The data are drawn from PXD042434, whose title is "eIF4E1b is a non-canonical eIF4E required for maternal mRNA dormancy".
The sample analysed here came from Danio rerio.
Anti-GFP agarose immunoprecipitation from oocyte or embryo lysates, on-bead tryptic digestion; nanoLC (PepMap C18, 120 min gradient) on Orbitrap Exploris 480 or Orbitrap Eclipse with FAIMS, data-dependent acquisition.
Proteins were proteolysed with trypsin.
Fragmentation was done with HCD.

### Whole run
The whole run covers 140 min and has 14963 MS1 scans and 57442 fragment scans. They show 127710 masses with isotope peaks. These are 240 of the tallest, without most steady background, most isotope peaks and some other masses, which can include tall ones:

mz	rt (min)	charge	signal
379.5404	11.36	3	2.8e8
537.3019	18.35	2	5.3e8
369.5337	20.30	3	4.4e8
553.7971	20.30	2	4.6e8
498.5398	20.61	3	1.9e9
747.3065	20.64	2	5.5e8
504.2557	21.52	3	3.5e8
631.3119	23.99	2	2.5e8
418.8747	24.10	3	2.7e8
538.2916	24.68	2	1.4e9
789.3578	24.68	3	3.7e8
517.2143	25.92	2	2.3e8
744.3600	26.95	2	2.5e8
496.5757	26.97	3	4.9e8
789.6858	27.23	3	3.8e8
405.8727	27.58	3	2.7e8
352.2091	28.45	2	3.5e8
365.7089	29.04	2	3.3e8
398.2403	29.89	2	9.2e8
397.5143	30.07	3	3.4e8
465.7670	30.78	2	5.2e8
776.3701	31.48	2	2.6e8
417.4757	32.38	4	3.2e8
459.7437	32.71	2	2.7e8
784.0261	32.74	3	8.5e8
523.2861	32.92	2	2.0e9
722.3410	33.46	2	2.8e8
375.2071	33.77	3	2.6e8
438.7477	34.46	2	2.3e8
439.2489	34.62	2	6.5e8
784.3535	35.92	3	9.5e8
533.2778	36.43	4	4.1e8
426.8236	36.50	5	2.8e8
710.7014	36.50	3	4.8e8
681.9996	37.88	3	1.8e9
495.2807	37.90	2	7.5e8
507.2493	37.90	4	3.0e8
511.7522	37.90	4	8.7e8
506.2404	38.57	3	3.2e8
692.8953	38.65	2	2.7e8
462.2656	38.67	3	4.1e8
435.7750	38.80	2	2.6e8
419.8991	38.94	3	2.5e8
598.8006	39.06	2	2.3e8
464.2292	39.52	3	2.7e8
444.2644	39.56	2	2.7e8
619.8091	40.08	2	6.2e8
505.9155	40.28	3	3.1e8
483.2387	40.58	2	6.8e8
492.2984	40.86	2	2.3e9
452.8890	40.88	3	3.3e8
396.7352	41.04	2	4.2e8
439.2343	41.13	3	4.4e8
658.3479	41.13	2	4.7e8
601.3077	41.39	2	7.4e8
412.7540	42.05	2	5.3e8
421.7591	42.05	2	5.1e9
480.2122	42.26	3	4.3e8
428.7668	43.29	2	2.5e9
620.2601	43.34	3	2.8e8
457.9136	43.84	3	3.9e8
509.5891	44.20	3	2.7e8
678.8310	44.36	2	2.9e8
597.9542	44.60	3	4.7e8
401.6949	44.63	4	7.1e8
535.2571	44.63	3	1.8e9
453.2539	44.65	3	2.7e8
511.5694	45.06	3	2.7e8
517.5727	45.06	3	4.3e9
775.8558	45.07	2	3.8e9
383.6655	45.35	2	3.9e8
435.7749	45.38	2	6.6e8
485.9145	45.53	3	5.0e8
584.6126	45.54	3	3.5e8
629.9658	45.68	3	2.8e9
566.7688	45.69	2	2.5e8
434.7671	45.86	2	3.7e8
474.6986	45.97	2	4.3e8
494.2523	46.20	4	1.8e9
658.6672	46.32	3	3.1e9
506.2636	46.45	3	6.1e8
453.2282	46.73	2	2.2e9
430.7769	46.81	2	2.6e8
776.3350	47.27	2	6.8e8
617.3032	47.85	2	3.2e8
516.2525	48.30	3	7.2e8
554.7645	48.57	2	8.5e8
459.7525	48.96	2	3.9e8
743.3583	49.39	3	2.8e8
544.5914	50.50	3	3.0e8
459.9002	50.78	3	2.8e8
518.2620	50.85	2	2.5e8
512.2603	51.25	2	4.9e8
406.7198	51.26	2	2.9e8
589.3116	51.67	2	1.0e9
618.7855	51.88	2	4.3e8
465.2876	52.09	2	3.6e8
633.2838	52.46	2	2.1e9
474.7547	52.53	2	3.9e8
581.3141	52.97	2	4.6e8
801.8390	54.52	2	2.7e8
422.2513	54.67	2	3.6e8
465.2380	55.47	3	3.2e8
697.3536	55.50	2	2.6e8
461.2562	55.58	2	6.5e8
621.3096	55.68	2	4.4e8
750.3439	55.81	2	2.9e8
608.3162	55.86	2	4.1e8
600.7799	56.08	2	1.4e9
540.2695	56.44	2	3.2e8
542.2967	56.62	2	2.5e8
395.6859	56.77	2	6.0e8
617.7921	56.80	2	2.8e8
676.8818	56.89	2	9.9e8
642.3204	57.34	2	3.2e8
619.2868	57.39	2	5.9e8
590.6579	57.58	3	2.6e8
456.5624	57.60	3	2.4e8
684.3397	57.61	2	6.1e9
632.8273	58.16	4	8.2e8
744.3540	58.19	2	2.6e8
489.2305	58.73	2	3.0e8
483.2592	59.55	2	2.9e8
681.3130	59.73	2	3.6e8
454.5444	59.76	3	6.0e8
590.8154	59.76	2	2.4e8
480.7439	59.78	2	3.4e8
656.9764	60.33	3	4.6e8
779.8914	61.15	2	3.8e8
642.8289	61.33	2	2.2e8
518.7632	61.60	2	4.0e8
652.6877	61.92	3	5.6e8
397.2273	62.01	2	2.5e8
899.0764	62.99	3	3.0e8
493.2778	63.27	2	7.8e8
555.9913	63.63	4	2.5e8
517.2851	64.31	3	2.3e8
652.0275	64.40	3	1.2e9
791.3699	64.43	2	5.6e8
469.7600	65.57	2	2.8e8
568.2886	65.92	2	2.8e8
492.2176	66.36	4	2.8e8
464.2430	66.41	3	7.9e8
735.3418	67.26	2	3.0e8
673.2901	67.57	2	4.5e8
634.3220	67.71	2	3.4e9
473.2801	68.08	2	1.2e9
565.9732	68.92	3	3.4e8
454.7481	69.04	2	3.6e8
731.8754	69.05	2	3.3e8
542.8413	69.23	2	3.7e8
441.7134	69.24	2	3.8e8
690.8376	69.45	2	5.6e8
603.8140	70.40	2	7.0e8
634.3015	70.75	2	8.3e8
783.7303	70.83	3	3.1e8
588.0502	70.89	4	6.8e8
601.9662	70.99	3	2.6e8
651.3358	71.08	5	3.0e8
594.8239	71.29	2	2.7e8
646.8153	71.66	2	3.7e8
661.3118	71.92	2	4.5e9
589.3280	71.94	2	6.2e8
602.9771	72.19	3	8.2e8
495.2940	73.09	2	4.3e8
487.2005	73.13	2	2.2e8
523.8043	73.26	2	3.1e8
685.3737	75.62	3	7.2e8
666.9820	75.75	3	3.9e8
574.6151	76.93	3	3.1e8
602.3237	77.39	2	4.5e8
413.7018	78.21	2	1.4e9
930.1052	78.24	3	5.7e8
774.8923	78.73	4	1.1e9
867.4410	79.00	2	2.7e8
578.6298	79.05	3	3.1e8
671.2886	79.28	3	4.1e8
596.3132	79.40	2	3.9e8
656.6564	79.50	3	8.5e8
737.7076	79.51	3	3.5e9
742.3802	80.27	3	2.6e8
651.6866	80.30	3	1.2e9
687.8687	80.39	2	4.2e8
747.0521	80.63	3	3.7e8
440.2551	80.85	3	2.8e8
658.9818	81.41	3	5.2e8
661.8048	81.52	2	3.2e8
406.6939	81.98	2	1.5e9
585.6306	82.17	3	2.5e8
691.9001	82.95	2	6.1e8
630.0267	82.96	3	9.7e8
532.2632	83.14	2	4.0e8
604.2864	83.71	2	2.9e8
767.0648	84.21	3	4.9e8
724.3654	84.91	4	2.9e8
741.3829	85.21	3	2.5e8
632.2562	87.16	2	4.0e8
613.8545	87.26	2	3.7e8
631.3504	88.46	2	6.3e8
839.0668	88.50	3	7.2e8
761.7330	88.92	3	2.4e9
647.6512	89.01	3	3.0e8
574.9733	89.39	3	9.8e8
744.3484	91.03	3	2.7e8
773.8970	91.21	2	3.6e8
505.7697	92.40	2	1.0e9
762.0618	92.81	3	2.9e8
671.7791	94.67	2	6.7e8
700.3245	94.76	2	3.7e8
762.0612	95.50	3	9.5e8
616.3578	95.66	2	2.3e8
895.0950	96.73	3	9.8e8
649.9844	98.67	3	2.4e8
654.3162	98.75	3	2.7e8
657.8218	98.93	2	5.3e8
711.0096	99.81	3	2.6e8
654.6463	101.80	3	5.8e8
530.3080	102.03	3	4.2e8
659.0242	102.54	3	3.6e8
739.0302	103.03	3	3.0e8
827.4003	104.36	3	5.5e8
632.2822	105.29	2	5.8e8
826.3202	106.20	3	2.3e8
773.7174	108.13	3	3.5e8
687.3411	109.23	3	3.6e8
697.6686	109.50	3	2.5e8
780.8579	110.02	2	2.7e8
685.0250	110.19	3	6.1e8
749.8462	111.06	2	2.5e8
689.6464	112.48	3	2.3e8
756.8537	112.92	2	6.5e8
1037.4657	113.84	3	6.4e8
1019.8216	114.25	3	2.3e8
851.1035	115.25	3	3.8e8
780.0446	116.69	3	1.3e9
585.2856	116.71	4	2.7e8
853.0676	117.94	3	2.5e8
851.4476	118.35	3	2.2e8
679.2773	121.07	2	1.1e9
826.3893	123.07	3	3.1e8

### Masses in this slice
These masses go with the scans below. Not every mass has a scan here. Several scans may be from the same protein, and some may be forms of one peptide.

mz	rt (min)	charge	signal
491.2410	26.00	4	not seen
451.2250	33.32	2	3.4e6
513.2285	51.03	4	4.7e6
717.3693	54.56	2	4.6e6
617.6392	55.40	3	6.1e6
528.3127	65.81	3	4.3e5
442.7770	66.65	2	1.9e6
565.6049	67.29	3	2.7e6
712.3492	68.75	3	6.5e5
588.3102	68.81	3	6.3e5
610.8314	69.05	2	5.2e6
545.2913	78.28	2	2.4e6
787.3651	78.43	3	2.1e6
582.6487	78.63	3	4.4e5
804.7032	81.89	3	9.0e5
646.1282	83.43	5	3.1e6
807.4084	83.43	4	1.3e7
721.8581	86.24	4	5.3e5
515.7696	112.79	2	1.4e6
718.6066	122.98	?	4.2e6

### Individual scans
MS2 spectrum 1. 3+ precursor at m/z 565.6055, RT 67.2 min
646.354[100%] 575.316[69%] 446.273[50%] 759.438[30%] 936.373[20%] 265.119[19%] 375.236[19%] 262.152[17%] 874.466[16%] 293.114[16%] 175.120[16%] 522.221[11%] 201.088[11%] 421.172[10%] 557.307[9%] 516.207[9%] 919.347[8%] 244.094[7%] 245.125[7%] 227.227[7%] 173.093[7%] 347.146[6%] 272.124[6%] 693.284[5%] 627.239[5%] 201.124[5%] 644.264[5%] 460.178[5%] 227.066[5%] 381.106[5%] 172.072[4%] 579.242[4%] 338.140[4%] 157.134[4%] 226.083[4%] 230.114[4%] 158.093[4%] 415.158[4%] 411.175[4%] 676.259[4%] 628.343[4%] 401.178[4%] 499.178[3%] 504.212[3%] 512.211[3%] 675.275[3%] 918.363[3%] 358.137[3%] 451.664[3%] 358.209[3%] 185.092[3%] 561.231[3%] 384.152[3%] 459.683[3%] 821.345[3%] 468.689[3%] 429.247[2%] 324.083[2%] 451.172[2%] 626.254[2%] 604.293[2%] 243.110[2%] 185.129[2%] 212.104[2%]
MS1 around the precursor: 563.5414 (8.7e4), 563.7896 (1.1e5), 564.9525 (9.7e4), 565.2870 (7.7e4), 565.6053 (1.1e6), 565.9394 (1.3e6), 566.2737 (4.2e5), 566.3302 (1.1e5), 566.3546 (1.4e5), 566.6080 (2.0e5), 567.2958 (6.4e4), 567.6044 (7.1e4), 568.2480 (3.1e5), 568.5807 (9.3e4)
Ion assignments: 157.134 [int(LA-CO)], 158.093 [y1-NH3], 172.072 [int(GN)], 173.093 [int(AE-CO)], 175.120 [y1], 185.129 [int(LA)], 201.088 [int(AE)], 201.124 [int(LS)], 212.104 [int(QT-H2O)], 230.114 [int(QT)], 243.110 [int(NQ)], 244.094 [int(QD)], 245.125 [y2-NH3], 262.152 [y2], 265.119 [a2], 272.124 [int(AEA)], 293.114 [b2], 358.137 [int(NQD)], 358.209 [y3-NH3], 375.236 [y3], 401.178 [int(QTGN)], 415.158 [int(GNQD)], 421.172 [b3], 429.247 [y4-NH3], 446.273 [y4], 504.212 [b4-H2O], 522.221 [b4], 557.307 [y5-H2O], 561.231 [b5-H2O], 575.316 [y5], 579.242 [b5], 628.343 [y6-H2O], 646.354 [y6], 675.275 [b6-H2O], 676.259 [b6-NH3], 693.284 [b6], 759.438 [y7], 821.345 [b7], 874.466 [y8], 918.363 [b8-H2O], 919.347 [b8-NH3], 936.373 [b8]
Rank 1: YEQTGNQDLAEALSR
Confidence: confident

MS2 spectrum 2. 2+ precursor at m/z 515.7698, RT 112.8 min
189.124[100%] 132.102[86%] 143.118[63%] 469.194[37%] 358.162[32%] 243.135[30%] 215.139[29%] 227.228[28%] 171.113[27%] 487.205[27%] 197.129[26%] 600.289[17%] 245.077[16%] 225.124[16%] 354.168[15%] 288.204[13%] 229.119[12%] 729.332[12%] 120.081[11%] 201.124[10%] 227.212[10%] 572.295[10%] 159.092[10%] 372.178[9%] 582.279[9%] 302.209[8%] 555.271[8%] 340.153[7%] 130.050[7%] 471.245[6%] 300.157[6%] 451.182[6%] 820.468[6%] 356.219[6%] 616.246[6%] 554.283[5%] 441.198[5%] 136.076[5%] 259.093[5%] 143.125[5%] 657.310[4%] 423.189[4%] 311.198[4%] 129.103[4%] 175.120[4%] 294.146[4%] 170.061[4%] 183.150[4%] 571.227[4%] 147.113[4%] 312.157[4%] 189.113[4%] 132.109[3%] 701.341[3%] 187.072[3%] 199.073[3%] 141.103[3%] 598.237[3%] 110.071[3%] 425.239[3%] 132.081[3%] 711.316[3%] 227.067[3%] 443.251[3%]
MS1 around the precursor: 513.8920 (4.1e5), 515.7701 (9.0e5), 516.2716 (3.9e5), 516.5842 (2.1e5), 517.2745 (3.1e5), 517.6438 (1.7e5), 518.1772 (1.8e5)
Ion assignments: 132.102 [y1], 171.113 [y2-H2O], 189.124 [y2], 201.124 [int(DL-CO)], 215.139 [a2], 225.124 [b2-H2O], 227.067 [int(ED-H2O)], 229.119 [int(DL)], 243.135 [b2], 245.077 [int(ED)], 300.157 [int(ELG)], 302.209 [y3], 340.153 [int(LED-H2O)], 354.168 [b3-H2O], 356.219 [int(LEL)], 358.162 [int(LED)], 372.178 [b3], 469.194 [b4-H2O], 471.245 [int(LEDL)], 487.205 [b4], 572.295 [a5], 582.279 [b5-H2O], 600.289 [b5], 701.341 [a6], 711.316 [b6-H2O], 729.332 [b6]
Rank 1: ELEDLELGL
Confidence: confident

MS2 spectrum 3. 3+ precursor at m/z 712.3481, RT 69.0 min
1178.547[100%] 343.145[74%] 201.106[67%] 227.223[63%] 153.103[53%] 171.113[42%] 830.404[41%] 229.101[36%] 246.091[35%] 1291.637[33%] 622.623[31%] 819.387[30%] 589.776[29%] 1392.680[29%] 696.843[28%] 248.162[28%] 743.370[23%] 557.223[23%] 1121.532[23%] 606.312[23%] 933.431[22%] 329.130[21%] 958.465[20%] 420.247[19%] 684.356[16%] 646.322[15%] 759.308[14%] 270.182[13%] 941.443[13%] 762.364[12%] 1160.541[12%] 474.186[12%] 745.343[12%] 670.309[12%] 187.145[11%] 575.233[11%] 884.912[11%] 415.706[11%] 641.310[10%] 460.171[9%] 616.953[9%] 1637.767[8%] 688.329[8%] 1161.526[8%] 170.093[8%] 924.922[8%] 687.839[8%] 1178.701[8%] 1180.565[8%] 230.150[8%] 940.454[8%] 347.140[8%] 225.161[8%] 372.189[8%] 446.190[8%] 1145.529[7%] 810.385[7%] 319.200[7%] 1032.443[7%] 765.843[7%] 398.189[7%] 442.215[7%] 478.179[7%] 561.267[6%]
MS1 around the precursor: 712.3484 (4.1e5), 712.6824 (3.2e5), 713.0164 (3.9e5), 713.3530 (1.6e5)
Ion assignments: 153.103 [b2-H2O], 171.113 [b2], 201.106 [int(PM-CO)], 229.101 [int(PM)], 230.150 [y2-H2O], 246.091 [int(MN)], 248.162 [y2], 270.182 [b3], 319.200 [y3], 329.130 [int(NMT-H2O)], 343.145 [int(PMN)], 347.140 [int(NMT)], 372.189 [y7^2], 415.706 [y8^2], 420.247 [y4], 442.215 [int(VPMN)], 474.186 [int(PMNM)], 478.179 [int(MNMT)], 561.267 [y10^2], 575.233 [int(PMNMT)], 589.776 [y11^2], 606.312 [y6], 622.623 [y17^3], 646.322 [y12^2], 687.839 [y13-H2O^2], 688.329 [y13-NH3^2], 696.843 [y13^2], 743.370 [b7], 762.364 [y14^2], 810.385 [y15-H2O^2], 819.387 [y15^2], 830.404 [y8], 884.912 [y16^2], 924.922 [y17-NH3^2], 933.431 [y17^2], 941.443 [y9-NH3], 958.465 [y9], 1121.532 [y10], 1160.541 [b11-NH3], 1161.526 [y11-NH3], 1178.547 [y11], 1291.637 [y12], 1392.680 [b13], 1637.767 [y15]
Rank 1: LGVPMNMTIGYQSHADTATK
Confidence: confident

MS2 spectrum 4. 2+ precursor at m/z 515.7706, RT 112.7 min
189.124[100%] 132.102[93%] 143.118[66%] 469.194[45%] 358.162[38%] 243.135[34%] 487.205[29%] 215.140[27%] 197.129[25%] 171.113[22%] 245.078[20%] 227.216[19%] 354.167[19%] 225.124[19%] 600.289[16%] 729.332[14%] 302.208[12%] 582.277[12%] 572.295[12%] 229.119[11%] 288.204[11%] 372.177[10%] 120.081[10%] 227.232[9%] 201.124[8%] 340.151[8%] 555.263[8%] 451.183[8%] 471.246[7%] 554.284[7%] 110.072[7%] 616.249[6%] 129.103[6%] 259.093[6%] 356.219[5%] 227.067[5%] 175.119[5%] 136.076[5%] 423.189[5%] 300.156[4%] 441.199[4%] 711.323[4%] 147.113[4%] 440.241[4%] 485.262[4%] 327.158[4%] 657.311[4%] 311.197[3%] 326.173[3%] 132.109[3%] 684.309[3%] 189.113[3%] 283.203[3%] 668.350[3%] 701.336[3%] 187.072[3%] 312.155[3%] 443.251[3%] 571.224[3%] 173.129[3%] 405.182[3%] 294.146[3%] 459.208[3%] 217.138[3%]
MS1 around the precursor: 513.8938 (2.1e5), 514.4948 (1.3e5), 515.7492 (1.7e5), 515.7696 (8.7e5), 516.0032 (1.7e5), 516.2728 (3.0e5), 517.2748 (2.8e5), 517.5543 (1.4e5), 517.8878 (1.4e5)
The same precursor as scan 2 and at about the same time. Shared peaks include scan 2's b2, b3, b4, b5, b6, y1, y2 and y3.
Ion assignments: 132.102 [y1], 171.113 [y2-H2O], 189.124 [y2], 201.124 [int(DL-CO)], 215.140 [a2], 225.124 [b2-H2O], 227.067 [int(ED-H2O)], 229.119 [int(DL)], 243.135 [b2], 245.078 [int(ED)], 300.156 [int(ELG)], 302.208 [y3], 340.151 [int(LED-H2O)], 354.167 [b3-H2O], 356.219 [int(LEL)], 358.162 [int(LED)], 372.177 [b3], 459.208 [a4], 469.194 [b4-H2O], 471.246 [int(LEDL)], 487.205 [b4], 572.295 [a5], 582.277 [b5-H2O], 600.289 [b5], 701.336 [a6], 711.323 [b6-H2O], 729.332 [b6]
Rank 1: ELEDLELGL
Confidence: confident

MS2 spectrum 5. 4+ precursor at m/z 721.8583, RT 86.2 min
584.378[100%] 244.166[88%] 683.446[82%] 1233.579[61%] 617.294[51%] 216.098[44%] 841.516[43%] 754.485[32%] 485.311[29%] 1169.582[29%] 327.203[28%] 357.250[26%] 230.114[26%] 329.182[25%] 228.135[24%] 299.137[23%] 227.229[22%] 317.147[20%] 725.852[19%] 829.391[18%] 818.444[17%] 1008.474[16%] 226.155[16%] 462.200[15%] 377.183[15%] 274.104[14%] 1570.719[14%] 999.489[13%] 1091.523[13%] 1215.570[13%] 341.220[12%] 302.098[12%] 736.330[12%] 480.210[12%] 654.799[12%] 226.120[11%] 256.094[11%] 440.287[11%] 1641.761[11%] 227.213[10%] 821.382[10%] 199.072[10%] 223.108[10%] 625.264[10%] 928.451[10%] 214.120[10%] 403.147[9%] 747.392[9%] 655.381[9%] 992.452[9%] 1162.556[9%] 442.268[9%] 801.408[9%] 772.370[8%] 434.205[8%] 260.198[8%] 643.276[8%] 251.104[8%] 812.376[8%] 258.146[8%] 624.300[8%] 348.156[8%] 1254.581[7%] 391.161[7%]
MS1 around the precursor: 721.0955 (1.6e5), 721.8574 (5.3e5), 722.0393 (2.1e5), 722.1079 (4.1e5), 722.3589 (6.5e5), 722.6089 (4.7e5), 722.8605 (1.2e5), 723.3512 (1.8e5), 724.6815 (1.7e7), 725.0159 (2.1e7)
Ion assignments: 216.098 [int(GAS)], 223.108 [int(SY-CO)], 226.155 [y2-H2O], 228.135 [int(VQ)], 230.114 [b3], 244.166 [y2], 251.104 [int(SY)], 256.094 [int(TN[+0.9840]G-H2O)], 258.146 [int(SAV)], 274.104 [int(TN[+0.9840]G)], 299.137 [b4-H2O], 302.098 [int(N[+0.9840]GE)], 317.147 [b4], 327.203 [int(VVQ)], 341.220 [int(VQL)], 357.250 [y3], 403.147 [int(TN[+0.9840]GE)], 440.287 [int(VVQL)], 462.200 [b5-H2O], 480.210 [b5], 485.311 [y4], 584.378 [y5], 625.264 [b6-H2O], 643.276 [b6], 654.799 [b12^2], 683.446 [y6], 736.330 [b13^2], 754.485 [y7], 812.376 [b15-H2O^2], 821.382 [b15^2], 841.516 [y8], 928.451 [y26^3], 1570.719 [b14], 1641.761 [b15]
Rank 1: TGASYYGEQTLHYVATN[+0.9840]GESAVVQLPK
Confidence: fairly confident

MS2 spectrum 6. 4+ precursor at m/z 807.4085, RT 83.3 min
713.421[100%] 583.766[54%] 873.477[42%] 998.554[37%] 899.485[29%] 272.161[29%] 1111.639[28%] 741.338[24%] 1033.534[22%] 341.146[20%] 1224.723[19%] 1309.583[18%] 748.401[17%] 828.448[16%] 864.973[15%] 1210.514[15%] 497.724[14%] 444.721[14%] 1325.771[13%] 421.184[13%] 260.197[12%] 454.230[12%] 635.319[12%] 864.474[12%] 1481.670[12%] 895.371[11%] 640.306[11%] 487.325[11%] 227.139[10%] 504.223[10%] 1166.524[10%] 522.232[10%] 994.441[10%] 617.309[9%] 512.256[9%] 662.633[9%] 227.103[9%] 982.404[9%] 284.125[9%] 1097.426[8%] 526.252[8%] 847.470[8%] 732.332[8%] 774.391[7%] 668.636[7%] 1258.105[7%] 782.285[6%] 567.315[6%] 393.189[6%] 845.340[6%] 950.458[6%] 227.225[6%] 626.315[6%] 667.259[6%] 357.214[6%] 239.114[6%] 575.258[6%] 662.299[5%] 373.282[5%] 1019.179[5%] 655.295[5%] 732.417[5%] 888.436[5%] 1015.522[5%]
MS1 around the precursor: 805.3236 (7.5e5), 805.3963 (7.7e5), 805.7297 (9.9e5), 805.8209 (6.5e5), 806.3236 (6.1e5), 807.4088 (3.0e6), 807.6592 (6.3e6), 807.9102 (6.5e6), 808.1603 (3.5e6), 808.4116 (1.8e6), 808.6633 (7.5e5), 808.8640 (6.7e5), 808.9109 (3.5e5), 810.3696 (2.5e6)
Ion assignments: 227.103 [int(PE)], 239.114 [int(HT)], 260.197 [y2], 272.161 [b3], 284.125 [int(PGE)], 341.146 [int(PEN)], 357.214 [y6^2], 373.282 [y3], 421.184 [int(PGEH)], 444.721 [b8^2], 454.230 [int(PENL)], 487.325 [y4], 522.232 [int(PGEHT)], 526.252 [b9^2], 567.315 [int(PENLL)], 575.258 [b10-NH3^2], 583.766 [b10^2], 635.319 [int(PGEHTL)], 640.306 [b11^2], 713.421 [y6], 732.332 [b13-H2O^2], 741.338 [b13^2], 774.391 [b7], 828.448 [y7], 864.474 [y16-H2O^2], 864.973 [y16-H2O^2 iso1], 873.477 [y16^2], 888.436 [b8], 899.485 [y8], 998.554 [y9], 1111.639 [y10], 1166.524 [b10], 1224.723 [y11], 1325.771 [y12], 1481.670 [b13]
Rank 1: TAVIDHHNYDISDPGEHTLIVADPENLLK
Confidence: confident

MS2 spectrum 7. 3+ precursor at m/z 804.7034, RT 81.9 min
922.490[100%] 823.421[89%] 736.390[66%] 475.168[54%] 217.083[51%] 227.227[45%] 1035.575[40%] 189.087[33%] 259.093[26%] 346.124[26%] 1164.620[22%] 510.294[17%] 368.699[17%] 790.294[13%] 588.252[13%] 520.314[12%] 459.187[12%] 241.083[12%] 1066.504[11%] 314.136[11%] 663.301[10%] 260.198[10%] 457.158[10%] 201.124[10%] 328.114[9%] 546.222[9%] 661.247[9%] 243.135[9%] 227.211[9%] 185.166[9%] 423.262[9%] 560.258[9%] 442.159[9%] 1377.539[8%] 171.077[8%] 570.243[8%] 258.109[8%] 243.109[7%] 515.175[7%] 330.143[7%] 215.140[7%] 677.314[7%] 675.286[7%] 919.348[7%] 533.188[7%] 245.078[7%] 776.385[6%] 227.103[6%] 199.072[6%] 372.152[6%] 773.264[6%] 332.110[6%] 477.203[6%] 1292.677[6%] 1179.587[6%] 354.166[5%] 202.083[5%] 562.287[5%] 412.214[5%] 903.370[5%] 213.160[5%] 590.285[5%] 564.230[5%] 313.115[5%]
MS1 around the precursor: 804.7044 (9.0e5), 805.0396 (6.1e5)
Ion assignments: 185.166 [int(IV-CO)], 189.087 [a2], 199.072 [b2-H2O], 201.124 [int(IS)], 202.083 [int(SN)], 213.160 [int(IV)], 215.140 [int(EI-CO)], 217.083 [b2], 227.103 [int(PE)], 241.083 [int(EE-H2O)], 243.109 [int(NQ)], 243.135 [int(EI)], 245.078 [int(DE)], 258.109 [int(QE)], 259.093 [int(EE)], 260.198 [y2], 314.136 [int(SPE)], 328.114 [b3-H2O], 330.143 [int(SNQ)], 332.110 [int(SDE)], 346.124 [b3], 368.699 [y6^2], 372.152 [int(NQE)], 412.214 [y7^2], 423.262 [y3], 457.158 [b4-H2O], 459.187 [int(ESNQ)], 475.168 [b4], 477.203 [int(PESY)], 510.294 [y4], 560.258 [a5], 570.243 [b5-H2O], 588.252 [b5], 590.285 [int(PESYI)], 675.286 [b6], 736.390 [y6], 823.421 [y7], 919.348 [b8], 922.490 [y8], 1035.575 [y9], 1164.620 [y10], 1292.677 [y11], 1377.539 [b12]
Rank 1: SEEEISDESNQEIVSPESYIK
Confidence: confident

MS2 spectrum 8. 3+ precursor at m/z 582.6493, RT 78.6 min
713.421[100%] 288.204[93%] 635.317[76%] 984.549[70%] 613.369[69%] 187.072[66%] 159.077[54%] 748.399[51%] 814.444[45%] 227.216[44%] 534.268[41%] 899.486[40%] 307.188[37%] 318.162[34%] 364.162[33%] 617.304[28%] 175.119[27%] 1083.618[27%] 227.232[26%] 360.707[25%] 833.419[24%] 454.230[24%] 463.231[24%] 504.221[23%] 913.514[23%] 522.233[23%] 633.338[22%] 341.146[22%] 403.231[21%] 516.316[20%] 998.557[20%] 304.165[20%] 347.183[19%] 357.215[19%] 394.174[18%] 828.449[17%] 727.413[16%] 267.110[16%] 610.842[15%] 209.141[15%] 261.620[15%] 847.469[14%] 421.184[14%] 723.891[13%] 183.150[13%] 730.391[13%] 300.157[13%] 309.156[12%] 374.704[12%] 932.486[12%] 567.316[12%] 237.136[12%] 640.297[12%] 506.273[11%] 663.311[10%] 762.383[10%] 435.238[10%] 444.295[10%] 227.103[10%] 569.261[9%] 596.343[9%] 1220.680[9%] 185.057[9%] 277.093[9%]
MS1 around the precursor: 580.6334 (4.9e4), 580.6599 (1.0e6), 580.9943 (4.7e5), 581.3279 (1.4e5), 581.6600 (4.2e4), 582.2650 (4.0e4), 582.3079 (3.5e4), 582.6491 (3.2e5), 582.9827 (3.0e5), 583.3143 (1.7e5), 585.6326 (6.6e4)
Against scan 6, this peptide measures about 1480.68 Da lighter. The peaks in common include that scan's y6, y6^2, y7, y8 and y9.
Ion assignments: 261.620 [b5^2], 309.156 [b6-H2O^2], 318.162 [b6^2], 341.146 [int(PEN)], 357.215 [y6^2], 374.704 [b7^2], 421.184 [b4], 454.230 [int(PENL)], 504.221 [b5-H2O], 522.233 [b5], 567.316 [int(PENLL)], 617.304 [b6-H2O], 635.317 [b6], 713.421 [y6], 730.391 [b7-H2O], 748.399 [b7], 828.449 [y7], 847.469 [b8], 899.486 [y8], 998.557 [y9]
Rank 1: PGEHTLIVADPENLLK
Confidence: fairly confident

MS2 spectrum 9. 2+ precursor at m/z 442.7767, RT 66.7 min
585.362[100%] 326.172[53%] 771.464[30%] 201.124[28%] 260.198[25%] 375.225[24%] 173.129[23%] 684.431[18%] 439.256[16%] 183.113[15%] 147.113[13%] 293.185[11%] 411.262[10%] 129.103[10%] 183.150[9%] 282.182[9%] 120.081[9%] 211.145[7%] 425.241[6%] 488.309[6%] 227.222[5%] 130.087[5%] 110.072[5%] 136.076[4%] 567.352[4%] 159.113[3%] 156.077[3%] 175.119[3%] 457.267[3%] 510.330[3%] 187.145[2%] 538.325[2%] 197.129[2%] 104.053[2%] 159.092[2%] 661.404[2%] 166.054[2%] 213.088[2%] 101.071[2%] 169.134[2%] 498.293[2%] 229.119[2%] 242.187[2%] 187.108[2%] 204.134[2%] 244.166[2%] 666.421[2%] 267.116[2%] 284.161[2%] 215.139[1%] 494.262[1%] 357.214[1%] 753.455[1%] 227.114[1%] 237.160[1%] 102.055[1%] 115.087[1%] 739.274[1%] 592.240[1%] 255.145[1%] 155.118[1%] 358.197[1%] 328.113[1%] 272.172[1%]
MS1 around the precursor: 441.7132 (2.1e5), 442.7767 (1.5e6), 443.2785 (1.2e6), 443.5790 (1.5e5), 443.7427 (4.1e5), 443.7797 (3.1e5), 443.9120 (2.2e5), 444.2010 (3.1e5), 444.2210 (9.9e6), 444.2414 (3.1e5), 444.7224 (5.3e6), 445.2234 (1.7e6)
Ion assignments: 129.103 [y1-H2O], 130.087 [y1-NH3], 147.113 [y1], 159.113 [int(SV-CO)], 169.134 [int(VP-CO)], 173.129 [a2], 183.113 [b2-H2O], 183.150 [int(PI-CO)], 187.108 [int(SV)], 197.129 [int(VP)], 201.124 [b2], 211.145 [int(PI)], 229.119 [int(ID)], 242.187 [y2-H2O], 260.198 [y2], 282.182 [b3-H2O], 284.161 [int(SVP)], 293.185 [y5^2], 326.172 [int(PID)], 357.214 [y3-H2O], 358.197 [y3-NH3], 375.225 [y3], 425.241 [int(VPID)], 439.256 [int(PIDL)], 488.309 [y4], 510.330 [b5], 567.352 [y5-H2O], 585.362 [y5], 666.421 [y6-H2O], 684.431 [y6], 753.455 [y7-H2O], 771.464 [y7]
Rank 1: ISVPIDLK
Confidence: confident

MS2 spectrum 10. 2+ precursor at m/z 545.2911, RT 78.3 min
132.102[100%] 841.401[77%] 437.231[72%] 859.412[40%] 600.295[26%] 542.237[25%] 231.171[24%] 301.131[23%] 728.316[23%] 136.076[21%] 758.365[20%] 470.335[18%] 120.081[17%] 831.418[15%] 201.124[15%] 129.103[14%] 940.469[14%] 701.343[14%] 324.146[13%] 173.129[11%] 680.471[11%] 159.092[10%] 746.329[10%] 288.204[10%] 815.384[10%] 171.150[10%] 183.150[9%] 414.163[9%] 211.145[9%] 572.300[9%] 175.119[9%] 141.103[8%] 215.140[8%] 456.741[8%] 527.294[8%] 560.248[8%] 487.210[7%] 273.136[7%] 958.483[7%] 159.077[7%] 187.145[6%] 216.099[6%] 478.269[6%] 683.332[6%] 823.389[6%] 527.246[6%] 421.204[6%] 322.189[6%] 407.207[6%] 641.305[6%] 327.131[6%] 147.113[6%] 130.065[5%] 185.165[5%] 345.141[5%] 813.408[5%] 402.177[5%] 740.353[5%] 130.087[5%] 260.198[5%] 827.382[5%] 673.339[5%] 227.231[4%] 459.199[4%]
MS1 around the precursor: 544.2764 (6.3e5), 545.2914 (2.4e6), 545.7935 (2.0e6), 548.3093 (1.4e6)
Ion assignments: 132.102 [y1], 136.076 [immonium Y], 159.077 [int(TG)], 159.092 [immonium W], 173.129 [int(TV-CO)], 201.124 [int(TV)], 231.171 [y2], 273.136 [int(HY-CO)], 301.131 [int(HY)], 324.146 [int(WH)], 402.177 [int(HYT)], 421.204 [b7-H2O^2], 437.231 [b3], 459.199 [int(HYTG)], 487.210 [int(WHY)], 572.300 [a4], 600.295 [b4], 683.332 [b5-H2O], 701.343 [b5], 740.353 [b6-H2O], 758.365 [b6], 831.418 [a7], 841.401 [b7-H2O], 859.412 [b7], 940.469 [b8-H2O], 958.483 [b8]
Rank 1: IWHYTGTVL
Confidence: confident

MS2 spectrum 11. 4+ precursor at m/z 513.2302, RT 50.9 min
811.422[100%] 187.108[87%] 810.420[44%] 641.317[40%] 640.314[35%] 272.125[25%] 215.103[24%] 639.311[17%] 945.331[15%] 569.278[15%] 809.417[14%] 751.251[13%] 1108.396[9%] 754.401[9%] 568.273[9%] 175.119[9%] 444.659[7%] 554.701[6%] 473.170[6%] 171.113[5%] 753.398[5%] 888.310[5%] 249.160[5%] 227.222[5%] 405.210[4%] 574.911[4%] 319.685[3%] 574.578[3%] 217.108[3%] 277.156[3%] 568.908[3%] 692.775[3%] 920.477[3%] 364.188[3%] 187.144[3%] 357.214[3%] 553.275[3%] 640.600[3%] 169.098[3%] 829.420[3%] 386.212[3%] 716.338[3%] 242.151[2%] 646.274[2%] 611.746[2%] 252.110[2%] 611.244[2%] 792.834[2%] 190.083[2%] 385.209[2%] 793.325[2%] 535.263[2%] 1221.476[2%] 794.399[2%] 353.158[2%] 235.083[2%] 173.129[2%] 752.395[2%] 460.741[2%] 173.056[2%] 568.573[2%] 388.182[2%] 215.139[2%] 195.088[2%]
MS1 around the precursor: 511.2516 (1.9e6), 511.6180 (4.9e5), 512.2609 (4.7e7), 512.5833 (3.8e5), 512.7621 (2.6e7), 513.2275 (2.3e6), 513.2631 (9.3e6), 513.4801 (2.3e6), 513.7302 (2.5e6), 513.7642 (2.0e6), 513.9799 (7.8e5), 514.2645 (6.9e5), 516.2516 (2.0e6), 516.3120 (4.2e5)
Ion assignments: no ion series assigned
Rank 1: unidentified
A peptide near this m/z would explain some peaks: DVGLAYTER/2 at m/z 512.26, with 175.119 [y1], 215.103 [b2], 272.125 [b3], 385.209 [b4], 405.210 [y3], 568.273 [y4], 639.311 [y5], 752.395 [y6], 809.417 [y7]

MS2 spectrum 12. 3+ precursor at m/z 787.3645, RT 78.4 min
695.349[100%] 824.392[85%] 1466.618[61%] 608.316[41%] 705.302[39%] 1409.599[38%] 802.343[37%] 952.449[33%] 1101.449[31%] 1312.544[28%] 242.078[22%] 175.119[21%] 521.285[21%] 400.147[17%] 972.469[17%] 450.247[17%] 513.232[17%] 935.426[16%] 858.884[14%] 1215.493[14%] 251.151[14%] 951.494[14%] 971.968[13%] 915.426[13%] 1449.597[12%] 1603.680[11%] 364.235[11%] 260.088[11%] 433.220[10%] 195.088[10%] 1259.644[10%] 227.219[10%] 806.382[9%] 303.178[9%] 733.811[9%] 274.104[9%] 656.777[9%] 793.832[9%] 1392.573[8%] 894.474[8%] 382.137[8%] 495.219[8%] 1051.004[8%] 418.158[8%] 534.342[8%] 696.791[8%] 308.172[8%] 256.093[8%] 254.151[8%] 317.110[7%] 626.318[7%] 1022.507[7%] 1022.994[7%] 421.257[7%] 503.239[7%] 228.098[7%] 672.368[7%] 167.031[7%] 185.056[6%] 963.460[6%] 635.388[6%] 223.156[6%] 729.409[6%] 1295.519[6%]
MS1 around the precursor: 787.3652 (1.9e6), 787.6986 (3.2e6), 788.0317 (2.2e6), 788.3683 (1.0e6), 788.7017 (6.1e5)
Ion assignments: 175.119 [y1], 195.088 [int(HG)], 223.156 [int(LH-CO)], 242.078 [b3-H2O], 251.151 [int(LH)], 256.093 [int(DGT-H2O)], 260.088 [b3], 274.104 [int(DGT)], 303.178 [y2], 308.172 [int(LHG)], 317.110 [b4], 364.235 [int(LLH)], 400.147 [b5-H2O], 418.158 [b5], 421.257 [int(LLHG)], 433.220 [y3-NH3], 450.247 [y3], 513.232 [b6-H2O], 521.285 [y4], 608.316 [y5], 626.318 [b7-H2O], 656.777 [y11^2], 695.349 [y6], 696.791 [y12-NH3^2], 705.302 [y12^2], 733.811 [y13^2], 793.832 [y14-NH3^2], 802.343 [y14^2], 806.382 [y7-H2O], 824.392 [y7], 858.884 [y15^2], 894.474 [b9], 915.426 [y16^2], 935.426 [y8-NH3], 951.494 [b10], 952.449 [y8], 963.460 [y17-NH3^2], 971.968 [y17^2], 972.469 [y17^2 iso1], 1051.004 [y19^2], 1101.449 [y9], 1215.493 [y10], 1259.644 [b13], 1295.519 [y11-NH3], 1312.544 [y11], 1392.573 [y12-NH3], 1409.599 [y12], 1449.597 [y13-NH3], 1466.618 [y13], 1603.680 [y14]
Rank 1: GSDGTLLLHGPPNC[+45.9877]QESSAFQR
Confidence: fairly confident

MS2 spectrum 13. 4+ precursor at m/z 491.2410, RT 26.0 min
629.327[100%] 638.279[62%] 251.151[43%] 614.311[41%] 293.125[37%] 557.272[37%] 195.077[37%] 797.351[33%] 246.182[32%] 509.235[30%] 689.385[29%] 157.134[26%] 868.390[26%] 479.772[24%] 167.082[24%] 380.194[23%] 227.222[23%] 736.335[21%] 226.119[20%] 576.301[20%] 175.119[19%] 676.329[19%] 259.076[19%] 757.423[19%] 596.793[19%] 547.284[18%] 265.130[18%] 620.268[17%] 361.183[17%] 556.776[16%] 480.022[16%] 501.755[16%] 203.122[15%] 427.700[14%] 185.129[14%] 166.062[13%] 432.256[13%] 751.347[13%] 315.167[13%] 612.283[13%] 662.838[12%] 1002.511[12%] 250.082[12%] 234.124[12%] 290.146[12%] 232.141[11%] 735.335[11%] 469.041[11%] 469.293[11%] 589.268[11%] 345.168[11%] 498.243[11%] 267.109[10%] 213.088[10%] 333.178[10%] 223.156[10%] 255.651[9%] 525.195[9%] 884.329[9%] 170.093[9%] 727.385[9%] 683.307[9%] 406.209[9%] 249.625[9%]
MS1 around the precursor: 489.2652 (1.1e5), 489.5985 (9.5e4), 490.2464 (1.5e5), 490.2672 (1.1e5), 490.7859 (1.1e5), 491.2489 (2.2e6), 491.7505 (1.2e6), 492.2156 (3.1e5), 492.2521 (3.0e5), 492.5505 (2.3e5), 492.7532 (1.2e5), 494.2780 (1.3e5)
Ion assignments: 223.156 [a2], 226.119 [int(PGA)], 251.151 [b2], 315.167 [y7^2], 333.178 [y3], 380.194 [b3], 501.755 [y10^2], 509.235 [b4], 525.195 [int(HEEE)], 556.776 [y11-H2O^2], 557.272 [y11-NH3^2], 614.311 [y12^2], 620.268 [b5-H2O], 629.327 [y7], 638.279 [b5], 662.838 [y13^2], 735.335 [b6], 757.423 [y8], 1002.511 [y10]
Rank 1: LHEEEPPQNMKPGAAGEK
Confidence: confident

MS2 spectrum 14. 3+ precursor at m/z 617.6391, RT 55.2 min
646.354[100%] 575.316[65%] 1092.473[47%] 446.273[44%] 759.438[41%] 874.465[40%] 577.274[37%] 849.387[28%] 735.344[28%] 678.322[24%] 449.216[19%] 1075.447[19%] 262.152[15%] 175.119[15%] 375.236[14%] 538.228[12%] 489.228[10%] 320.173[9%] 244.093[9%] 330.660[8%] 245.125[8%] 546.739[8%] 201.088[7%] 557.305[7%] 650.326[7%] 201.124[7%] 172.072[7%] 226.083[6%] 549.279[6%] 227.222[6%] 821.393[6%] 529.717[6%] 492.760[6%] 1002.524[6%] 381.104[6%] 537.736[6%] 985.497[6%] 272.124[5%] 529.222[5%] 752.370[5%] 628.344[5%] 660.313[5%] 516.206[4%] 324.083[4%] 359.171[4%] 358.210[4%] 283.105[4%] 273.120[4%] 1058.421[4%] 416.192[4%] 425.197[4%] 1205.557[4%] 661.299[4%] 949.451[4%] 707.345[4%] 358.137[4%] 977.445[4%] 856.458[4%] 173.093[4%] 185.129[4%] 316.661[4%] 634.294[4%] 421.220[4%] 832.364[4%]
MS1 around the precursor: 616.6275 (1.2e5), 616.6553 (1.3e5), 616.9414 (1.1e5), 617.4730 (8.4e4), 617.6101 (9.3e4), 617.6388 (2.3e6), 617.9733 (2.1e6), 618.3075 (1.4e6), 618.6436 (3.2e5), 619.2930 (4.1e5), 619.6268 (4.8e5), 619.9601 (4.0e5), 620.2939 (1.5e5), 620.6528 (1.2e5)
Relative to scan 1, the neutral mass is about 156.10 Da heavier. Shared peaks include scan 1's y1, y2, y3, y4, y5, y6, y7 and y8. Shifted by that mass: scan 1's b2 to 449.216 (b3 here), b3 to 577.274 (b4 here), b4 to 678.322 (b5 here), b5 to 735.344 (b6 here), b6 to 849.387 (b7 here).
Ion assignments: 172.072 [int(GN)], 173.093 [int(AE-CO)], 175.119 [y1], 185.129 [int(LA)], 201.088 [int(AE)], 201.124 [int(LS)], 244.093 [int(QD)], 245.125 [y2-NH3], 262.152 [y2], 272.124 [int(AEA)], 273.120 [int(TGN)], 320.173 [b2], 330.660 [b5-H2O^2], 358.137 [int(NQD)], 358.210 [y3-NH3], 359.171 [b6-H2O^2], 375.236 [y3], 416.192 [b7-H2O^2], 421.220 [a3], 425.197 [b7^2], 446.273 [y4], 449.216 [b3], 489.228 [b8^2], 492.760 [y9-H2O^2], 537.736 [b9-H2O^2], 538.228 [b9-NH3^2], 546.739 [b9^2], 549.279 [a4], 557.305 [y5-H2O], 575.316 [y5], 577.274 [b4], 628.344 [y6-H2O], 646.354 [y6], 650.326 [a5], 660.313 [b5-H2O], 661.299 [b5-NH3], 678.322 [b5], 707.345 [a6], 735.344 [b6], 759.438 [y7], 821.393 [a7], 832.364 [b7-NH3], 849.387 [b7], 856.458 [y8-H2O], 874.465 [y8], 949.451 [a8], 977.445 [b8], 985.497 [y9-NH3], 1002.524 [y9], 1075.447 [b9-NH3], 1092.473 [b9], 1205.557 [b10]
Rank 1: RYEQTGNQDLAEALSR
Confidence: confident

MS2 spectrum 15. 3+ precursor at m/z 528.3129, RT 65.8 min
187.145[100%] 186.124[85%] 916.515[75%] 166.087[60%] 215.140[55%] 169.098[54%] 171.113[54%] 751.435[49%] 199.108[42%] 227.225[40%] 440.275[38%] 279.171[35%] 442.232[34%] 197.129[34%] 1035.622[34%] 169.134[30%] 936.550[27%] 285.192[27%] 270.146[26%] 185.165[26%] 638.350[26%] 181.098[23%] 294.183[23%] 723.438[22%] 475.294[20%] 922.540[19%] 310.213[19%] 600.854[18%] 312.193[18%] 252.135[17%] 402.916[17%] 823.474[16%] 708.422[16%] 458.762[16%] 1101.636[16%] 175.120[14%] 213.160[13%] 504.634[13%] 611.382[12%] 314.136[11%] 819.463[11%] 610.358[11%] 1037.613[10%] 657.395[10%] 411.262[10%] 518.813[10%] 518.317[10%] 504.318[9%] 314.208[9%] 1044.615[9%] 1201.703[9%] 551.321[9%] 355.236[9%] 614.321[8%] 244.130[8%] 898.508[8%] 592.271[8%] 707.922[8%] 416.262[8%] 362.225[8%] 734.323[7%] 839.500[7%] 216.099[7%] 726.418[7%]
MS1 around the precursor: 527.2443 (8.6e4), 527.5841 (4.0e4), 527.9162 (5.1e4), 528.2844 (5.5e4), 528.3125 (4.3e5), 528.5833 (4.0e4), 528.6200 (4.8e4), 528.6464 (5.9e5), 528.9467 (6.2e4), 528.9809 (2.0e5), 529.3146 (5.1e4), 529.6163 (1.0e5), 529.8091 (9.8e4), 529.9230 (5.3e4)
Ion assignments: 166.087 [y1], 169.098 [b2], 252.135 [b3-H2O], 270.146 [b3], 279.171 [y2], 285.192 [int(VGK)], 294.183 [int(PTI-H2O)], 310.213 [int(PVL)], 312.193 [int(PTI)], 314.136 [int(PTD)], 314.208 [int(TIV)], 411.262 [int(PTIV)], 442.232 [int(KPTD)], 458.762 [y8^2], 475.294 [y4], 504.634 [y14^3], 551.321 [y10^2], 600.854 [y11^2], 638.350 [int(PTDKPV)], 657.395 [y12^2], 707.922 [y13^2], 819.463 [y7], 898.508 [y8-H2O], 916.515 [y8], 1044.615 [y9], 1101.636 [y10]
Rank 1: APTIVGKPTDKPVLF
Confidence: confident

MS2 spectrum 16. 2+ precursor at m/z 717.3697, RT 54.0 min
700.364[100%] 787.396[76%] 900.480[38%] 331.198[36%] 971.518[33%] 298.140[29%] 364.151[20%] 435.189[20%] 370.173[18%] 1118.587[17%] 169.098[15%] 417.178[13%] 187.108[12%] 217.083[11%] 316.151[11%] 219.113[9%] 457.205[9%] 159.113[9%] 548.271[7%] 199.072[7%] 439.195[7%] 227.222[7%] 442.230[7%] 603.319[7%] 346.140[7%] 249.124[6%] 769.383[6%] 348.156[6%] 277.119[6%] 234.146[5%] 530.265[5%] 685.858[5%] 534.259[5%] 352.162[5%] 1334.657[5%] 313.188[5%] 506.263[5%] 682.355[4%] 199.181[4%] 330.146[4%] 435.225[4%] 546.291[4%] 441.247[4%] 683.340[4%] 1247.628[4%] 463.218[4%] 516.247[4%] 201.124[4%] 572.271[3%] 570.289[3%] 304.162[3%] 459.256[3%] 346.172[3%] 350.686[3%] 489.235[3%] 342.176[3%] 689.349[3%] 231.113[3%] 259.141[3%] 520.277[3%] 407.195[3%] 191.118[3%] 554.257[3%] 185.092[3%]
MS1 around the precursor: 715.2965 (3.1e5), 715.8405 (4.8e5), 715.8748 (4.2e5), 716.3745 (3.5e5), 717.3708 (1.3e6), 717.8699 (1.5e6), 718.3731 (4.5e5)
Ion assignments: 159.113 [a2], 169.098 [b2-H2O], 185.092 [int(SP)], 187.108 [b2], 191.118 [int(FA-CO)], 199.072 [int(SE-H2O)], 201.124 [int(LS)], 217.083 [int(SE)], 219.113 [int(FA)], 234.146 [y2], 249.124 [int(EF-CO)], 277.119 [int(EF)], 298.140 [b3-H2O], 313.188 [y3-H2O], 316.151 [b3], 330.146 [int(EFA-H2O)], 331.198 [y3], 342.176 [y7-NH3^2], 346.140 [int(SEF-H2O)], 348.156 [int(EFA)], 350.686 [y7^2], 364.151 [int(SEF)], 370.173 [int(PGSQ)], 435.189 [int(SEFA)], 435.225 [a4], 441.247 [y4-H2O], 442.230 [y4-NH3], 459.256 [y4], 463.218 [b4], 506.263 [a5], 516.247 [b5-H2O], 534.259 [b5], 546.291 [y5], 554.257 [int(PGSQPS)], 682.355 [y7-H2O], 683.340 [y7-NH3], 700.364 [y7], 769.383 [y8-H2O], 787.396 [y8], 900.480 [y9], 971.518 [y10], 1118.587 [y11], 1247.628 [y12], 1334.657 [y13]
Rank 1: VSEFALSPGSQPSK
Confidence: confident

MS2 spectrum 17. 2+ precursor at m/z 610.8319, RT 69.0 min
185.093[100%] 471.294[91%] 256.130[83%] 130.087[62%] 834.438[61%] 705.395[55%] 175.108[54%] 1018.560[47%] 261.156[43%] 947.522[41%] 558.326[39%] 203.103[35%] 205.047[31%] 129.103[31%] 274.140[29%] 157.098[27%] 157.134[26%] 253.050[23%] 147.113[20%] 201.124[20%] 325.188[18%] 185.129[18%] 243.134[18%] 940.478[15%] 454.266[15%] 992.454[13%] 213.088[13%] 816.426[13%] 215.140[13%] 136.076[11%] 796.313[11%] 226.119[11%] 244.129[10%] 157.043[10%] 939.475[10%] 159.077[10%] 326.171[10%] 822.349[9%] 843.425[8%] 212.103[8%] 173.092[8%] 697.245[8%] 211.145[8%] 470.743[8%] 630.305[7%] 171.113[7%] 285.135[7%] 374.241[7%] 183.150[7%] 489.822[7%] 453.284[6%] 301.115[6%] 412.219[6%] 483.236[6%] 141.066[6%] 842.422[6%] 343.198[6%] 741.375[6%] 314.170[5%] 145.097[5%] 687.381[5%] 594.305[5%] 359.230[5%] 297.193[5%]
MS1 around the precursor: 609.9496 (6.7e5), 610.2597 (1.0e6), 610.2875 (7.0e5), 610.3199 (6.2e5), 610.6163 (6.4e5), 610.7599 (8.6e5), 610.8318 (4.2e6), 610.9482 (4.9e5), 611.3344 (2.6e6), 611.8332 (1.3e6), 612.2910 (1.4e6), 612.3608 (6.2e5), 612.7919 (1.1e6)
Ion assignments: 129.103 [y1-H2O], 130.087 [y1-NH3], 145.097 [int(TA-CO)], 147.113 [y1], 157.134 [int(AL-CO)], 173.092 [int(TA)], 175.108 [a2], 183.150 [int(PL-CO)], 185.093 [b2-H2O], 185.129 [int(AL)], 203.103 [b2], 211.145 [int(PL)], 215.140 [int(LE-CO)], 243.134 [int(LE)], 244.129 [y2-NH3], 256.130 [b3-H2O], 261.156 [y2], 274.140 [b3], 314.170 [int(ALE)], 325.188 [int(PLN)], 374.241 [y3], 412.219 [int(SPLN)], 453.284 [y4-H2O], 454.266 [y4-NH3], 471.294 [y4], 558.326 [y5], 687.381 [y6-H2O], 705.395 [y6], 816.426 [y7-H2O], 834.438 [y7], 947.522 [y8], 1018.560 [y9]
Rank 1: TTALEFSPLNK
Confidence: confident

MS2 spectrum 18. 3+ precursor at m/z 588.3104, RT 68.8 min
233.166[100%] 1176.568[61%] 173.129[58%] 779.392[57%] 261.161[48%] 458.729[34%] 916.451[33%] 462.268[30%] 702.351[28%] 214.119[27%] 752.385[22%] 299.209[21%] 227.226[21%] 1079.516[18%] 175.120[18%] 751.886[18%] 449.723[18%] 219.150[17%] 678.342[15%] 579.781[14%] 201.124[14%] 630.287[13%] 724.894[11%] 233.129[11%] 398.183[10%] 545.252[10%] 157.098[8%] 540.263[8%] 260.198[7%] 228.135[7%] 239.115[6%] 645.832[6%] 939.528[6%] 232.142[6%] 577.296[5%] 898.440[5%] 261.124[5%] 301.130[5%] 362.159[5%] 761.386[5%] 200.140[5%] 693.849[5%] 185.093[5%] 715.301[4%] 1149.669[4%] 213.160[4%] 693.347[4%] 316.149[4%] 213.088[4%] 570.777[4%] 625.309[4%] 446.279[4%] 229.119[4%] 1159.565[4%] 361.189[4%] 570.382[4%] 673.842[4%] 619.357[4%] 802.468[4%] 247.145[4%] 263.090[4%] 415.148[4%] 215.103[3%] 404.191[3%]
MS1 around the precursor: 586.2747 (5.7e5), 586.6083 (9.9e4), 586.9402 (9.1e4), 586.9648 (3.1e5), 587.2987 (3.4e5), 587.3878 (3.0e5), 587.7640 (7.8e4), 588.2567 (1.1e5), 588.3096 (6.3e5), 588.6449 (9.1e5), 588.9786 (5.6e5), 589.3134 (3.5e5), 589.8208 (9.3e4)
Ion assignments: 157.098 [int(VG)], 173.129 [int(SL-CO)], 175.120 [y1], 201.124 [int(SL)], 214.119 [int(VGG)], 219.150 [int(FV-CO)], 228.135 [int(GGL)], 233.129 [int(PY-CO)], 233.166 [a2], 239.115 [int(HT)], 247.145 [int(FV)], 261.124 [int(PY)], 261.161 [b2], 301.130 [int(YH)], 361.189 [int(FVGG)], 398.183 [int(PYH)], 449.723 [y8-H2O^2], 458.729 [y8^2], 462.268 [y4], 540.263 [y9^2], 577.296 [y5], 579.781 [y10-H2O^2], 673.842 [y12^2], 678.342 [y6], 693.347 [y13-H2O^2], 693.849 [y13-H2O^2 iso1], 702.351 [y13^2], 751.886 [y14^2], 752.385 [y14^2 iso1], 761.386 [y7-H2O], 779.392 [y7], 898.440 [y8-H2O], 916.451 [y8], 1079.516 [y9], 1176.568 [y10]
Rank 1: IFVGGLPYHTTDSSLR
Confidence: confident

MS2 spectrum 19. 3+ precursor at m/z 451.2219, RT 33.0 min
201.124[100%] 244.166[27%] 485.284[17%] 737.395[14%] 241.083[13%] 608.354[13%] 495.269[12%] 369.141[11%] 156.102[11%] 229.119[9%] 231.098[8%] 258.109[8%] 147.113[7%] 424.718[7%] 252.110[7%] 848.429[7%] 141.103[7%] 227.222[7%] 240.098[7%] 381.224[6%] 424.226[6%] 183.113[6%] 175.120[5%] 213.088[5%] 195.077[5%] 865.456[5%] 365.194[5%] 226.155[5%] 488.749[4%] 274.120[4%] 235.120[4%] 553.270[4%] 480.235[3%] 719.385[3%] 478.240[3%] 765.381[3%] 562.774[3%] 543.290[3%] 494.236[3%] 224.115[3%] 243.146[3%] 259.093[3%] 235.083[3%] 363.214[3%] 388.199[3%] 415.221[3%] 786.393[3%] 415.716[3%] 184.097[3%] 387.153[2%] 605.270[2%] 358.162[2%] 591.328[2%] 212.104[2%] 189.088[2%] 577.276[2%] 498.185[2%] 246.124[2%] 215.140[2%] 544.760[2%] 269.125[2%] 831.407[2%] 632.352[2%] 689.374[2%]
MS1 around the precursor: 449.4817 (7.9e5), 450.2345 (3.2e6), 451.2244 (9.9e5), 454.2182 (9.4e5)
Ion assignments: 147.113 [y1], 201.124 [a2], 224.115 [int(NH-CO)], 226.155 [y2-H2O], 229.119 [b2], 231.098 [int(EE-CO)], 235.120 [int(HP)], 240.098 [int(EQ-H2O)], 241.083 [int(EE-H2O)], 244.166 [y2], 252.110 [int(NH)], 258.109 [int(EQ)], 259.093 [int(EE)], 358.162 [b3], 363.214 [y3-H2O], 365.194 [int(LNH)], 369.141 [int(EEQ-H2O)], 381.224 [y3], 387.153 [int(EEQ)], 424.226 [y7-H2O^2], 424.718 [y7-NH3^2], 478.240 [y4-NH3], 488.749 [y8-H2O^2], 494.236 [int(ELNH)], 495.269 [y4], 553.270 [y9-H2O^2], 591.328 [y5-NH3], 608.354 [y5], 719.385 [y6-H2O], 737.395 [y6], 848.429 [y7-NH3], 865.456 [y7]
Rank 1: DIEEQELNHPK
Confidence: confident

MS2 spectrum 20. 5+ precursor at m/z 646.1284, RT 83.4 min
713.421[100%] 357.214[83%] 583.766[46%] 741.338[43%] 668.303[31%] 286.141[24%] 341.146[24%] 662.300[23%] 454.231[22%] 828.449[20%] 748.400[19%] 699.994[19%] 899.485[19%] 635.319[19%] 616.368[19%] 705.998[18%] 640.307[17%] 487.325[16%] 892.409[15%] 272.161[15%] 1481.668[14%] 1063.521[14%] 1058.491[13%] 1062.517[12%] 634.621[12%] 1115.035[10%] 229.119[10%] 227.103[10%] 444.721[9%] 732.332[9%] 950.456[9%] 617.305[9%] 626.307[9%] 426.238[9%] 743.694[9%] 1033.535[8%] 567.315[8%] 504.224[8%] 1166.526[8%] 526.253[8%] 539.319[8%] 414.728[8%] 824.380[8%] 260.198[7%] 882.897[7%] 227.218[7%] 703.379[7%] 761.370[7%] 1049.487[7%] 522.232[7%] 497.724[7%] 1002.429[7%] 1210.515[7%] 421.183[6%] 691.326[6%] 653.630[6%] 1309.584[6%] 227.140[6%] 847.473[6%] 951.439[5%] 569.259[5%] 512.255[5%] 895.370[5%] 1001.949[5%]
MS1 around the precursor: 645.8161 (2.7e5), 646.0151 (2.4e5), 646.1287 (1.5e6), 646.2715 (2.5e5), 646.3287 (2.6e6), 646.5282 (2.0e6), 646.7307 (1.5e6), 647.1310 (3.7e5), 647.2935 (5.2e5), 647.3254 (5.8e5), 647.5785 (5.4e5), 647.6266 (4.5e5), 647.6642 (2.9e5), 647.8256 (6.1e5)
Same neutral mass as scan 6, at another charge and at about the same time. Recurring here: scan 6's b13, b13^2, y2, y4, y6, y6^2, y7 and y8.
Ion assignments: 227.103 [int(PE)], 229.119 [int(ID)], 260.198 [y2], 272.161 [b3], 286.141 [int(VAD)], 341.146 [int(PEN)], 357.214 [y6^2], 414.728 [y7^2], 421.183 [int(PGEH)], 444.721 [b8^2], 454.231 [int(PENL)], 487.325 [y4], 522.232 [int(PGEHT)], 526.253 [b9^2], 567.315 [int(PENLL)], 583.766 [b10^2], 616.368 [y5], 634.621 [b17^3], 635.319 [int(PGEHTL)], 640.307 [b11^2], 668.303 [b18^3], 705.998 [b19^3], 713.421 [y6], 732.332 [b13-H2O^2], 741.338 [b13^2], 743.694 [b20^3], 828.449 [y7], 882.897 [b16^2], 899.485 [y8], 1001.949 [b18^2], 1049.487 [b19-H2O^2], 1058.491 [b19^2], 1115.035 [b20^2], 1166.526 [b10], 1481.668 [b13]
Rank 1: TAVIDHHNYDISDPGEHTLIVADPENLLK
Confidence: confident

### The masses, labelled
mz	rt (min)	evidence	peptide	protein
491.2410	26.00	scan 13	LHEEEPPQNMKPGAAGEK	eif2a
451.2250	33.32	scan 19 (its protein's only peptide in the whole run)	DIEEQELNHPK	fas (rests on one peptide)
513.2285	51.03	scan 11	unlabelled	-
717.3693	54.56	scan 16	VSEFALSPGSQPSK	eif2a
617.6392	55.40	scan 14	RYEQTGNQDLAEALSR	ddost
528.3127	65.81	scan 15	APTIVGKPTDKPVLF	ddost
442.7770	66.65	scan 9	ISVPIDLK	prim1
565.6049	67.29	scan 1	YEQTGNQDLAEALSR	ddost
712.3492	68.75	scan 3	LGVPMNMTIGYQSHADTATK	eif4eb
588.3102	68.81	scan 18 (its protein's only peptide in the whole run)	IFVGGLPYHTTDSSLR	rbm24 (rests on one peptide)
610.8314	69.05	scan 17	TTALEFSPLNK	eif2a
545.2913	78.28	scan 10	IWHYTGTVL	eif2a
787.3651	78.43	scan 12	GSDGTLLLHGPPNC[+45.9877]QESSAFQR	eif2a
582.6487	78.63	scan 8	PGEHTLIVADPENLLK	ddost
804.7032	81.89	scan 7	SEEEISDESNQEIVSPESYIK	eif4eb
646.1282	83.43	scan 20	TAVIDHHNYDISDPGEHTLIVADPENLLK	ddost
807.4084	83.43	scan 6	TAVIDHHNYDISDPGEHTLIVADPENLLK	ddost
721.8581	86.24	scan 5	TGASYYGEQTLHYVATN[+0.9840]GESAVVQLPK	eif2a
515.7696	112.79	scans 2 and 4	ELEDLELGL	eif2a
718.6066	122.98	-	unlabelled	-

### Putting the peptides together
- Scans 1, 6, 8, 14, 15 and 20: 5 peptides of Dolichyl-diphosphooligosaccharide--protein glycosyltransferase 48 kDa subunit (ddost, Q6NYS8). These scans cover residues 139-182 and 267-282 of its 441 residues.
- Scans 2, 4, 5, 10, 12, 13, 16 and 17: 7 peptides of Eukaryotic translation initiation factor 2A (eif2a, Q4QRJ7). These scans cover residues 12-33, 77-87, 169-182, 245-271, 388-396, 461-478 and 572-580 of its 580 residues.
- Scans 3 and 7: 2 peptides of Eukaryotic translation initiation factor 4eb (eif4eb, Q5RKQ5). These scans cover residues 15-35 and 186-205 of its 216 residues.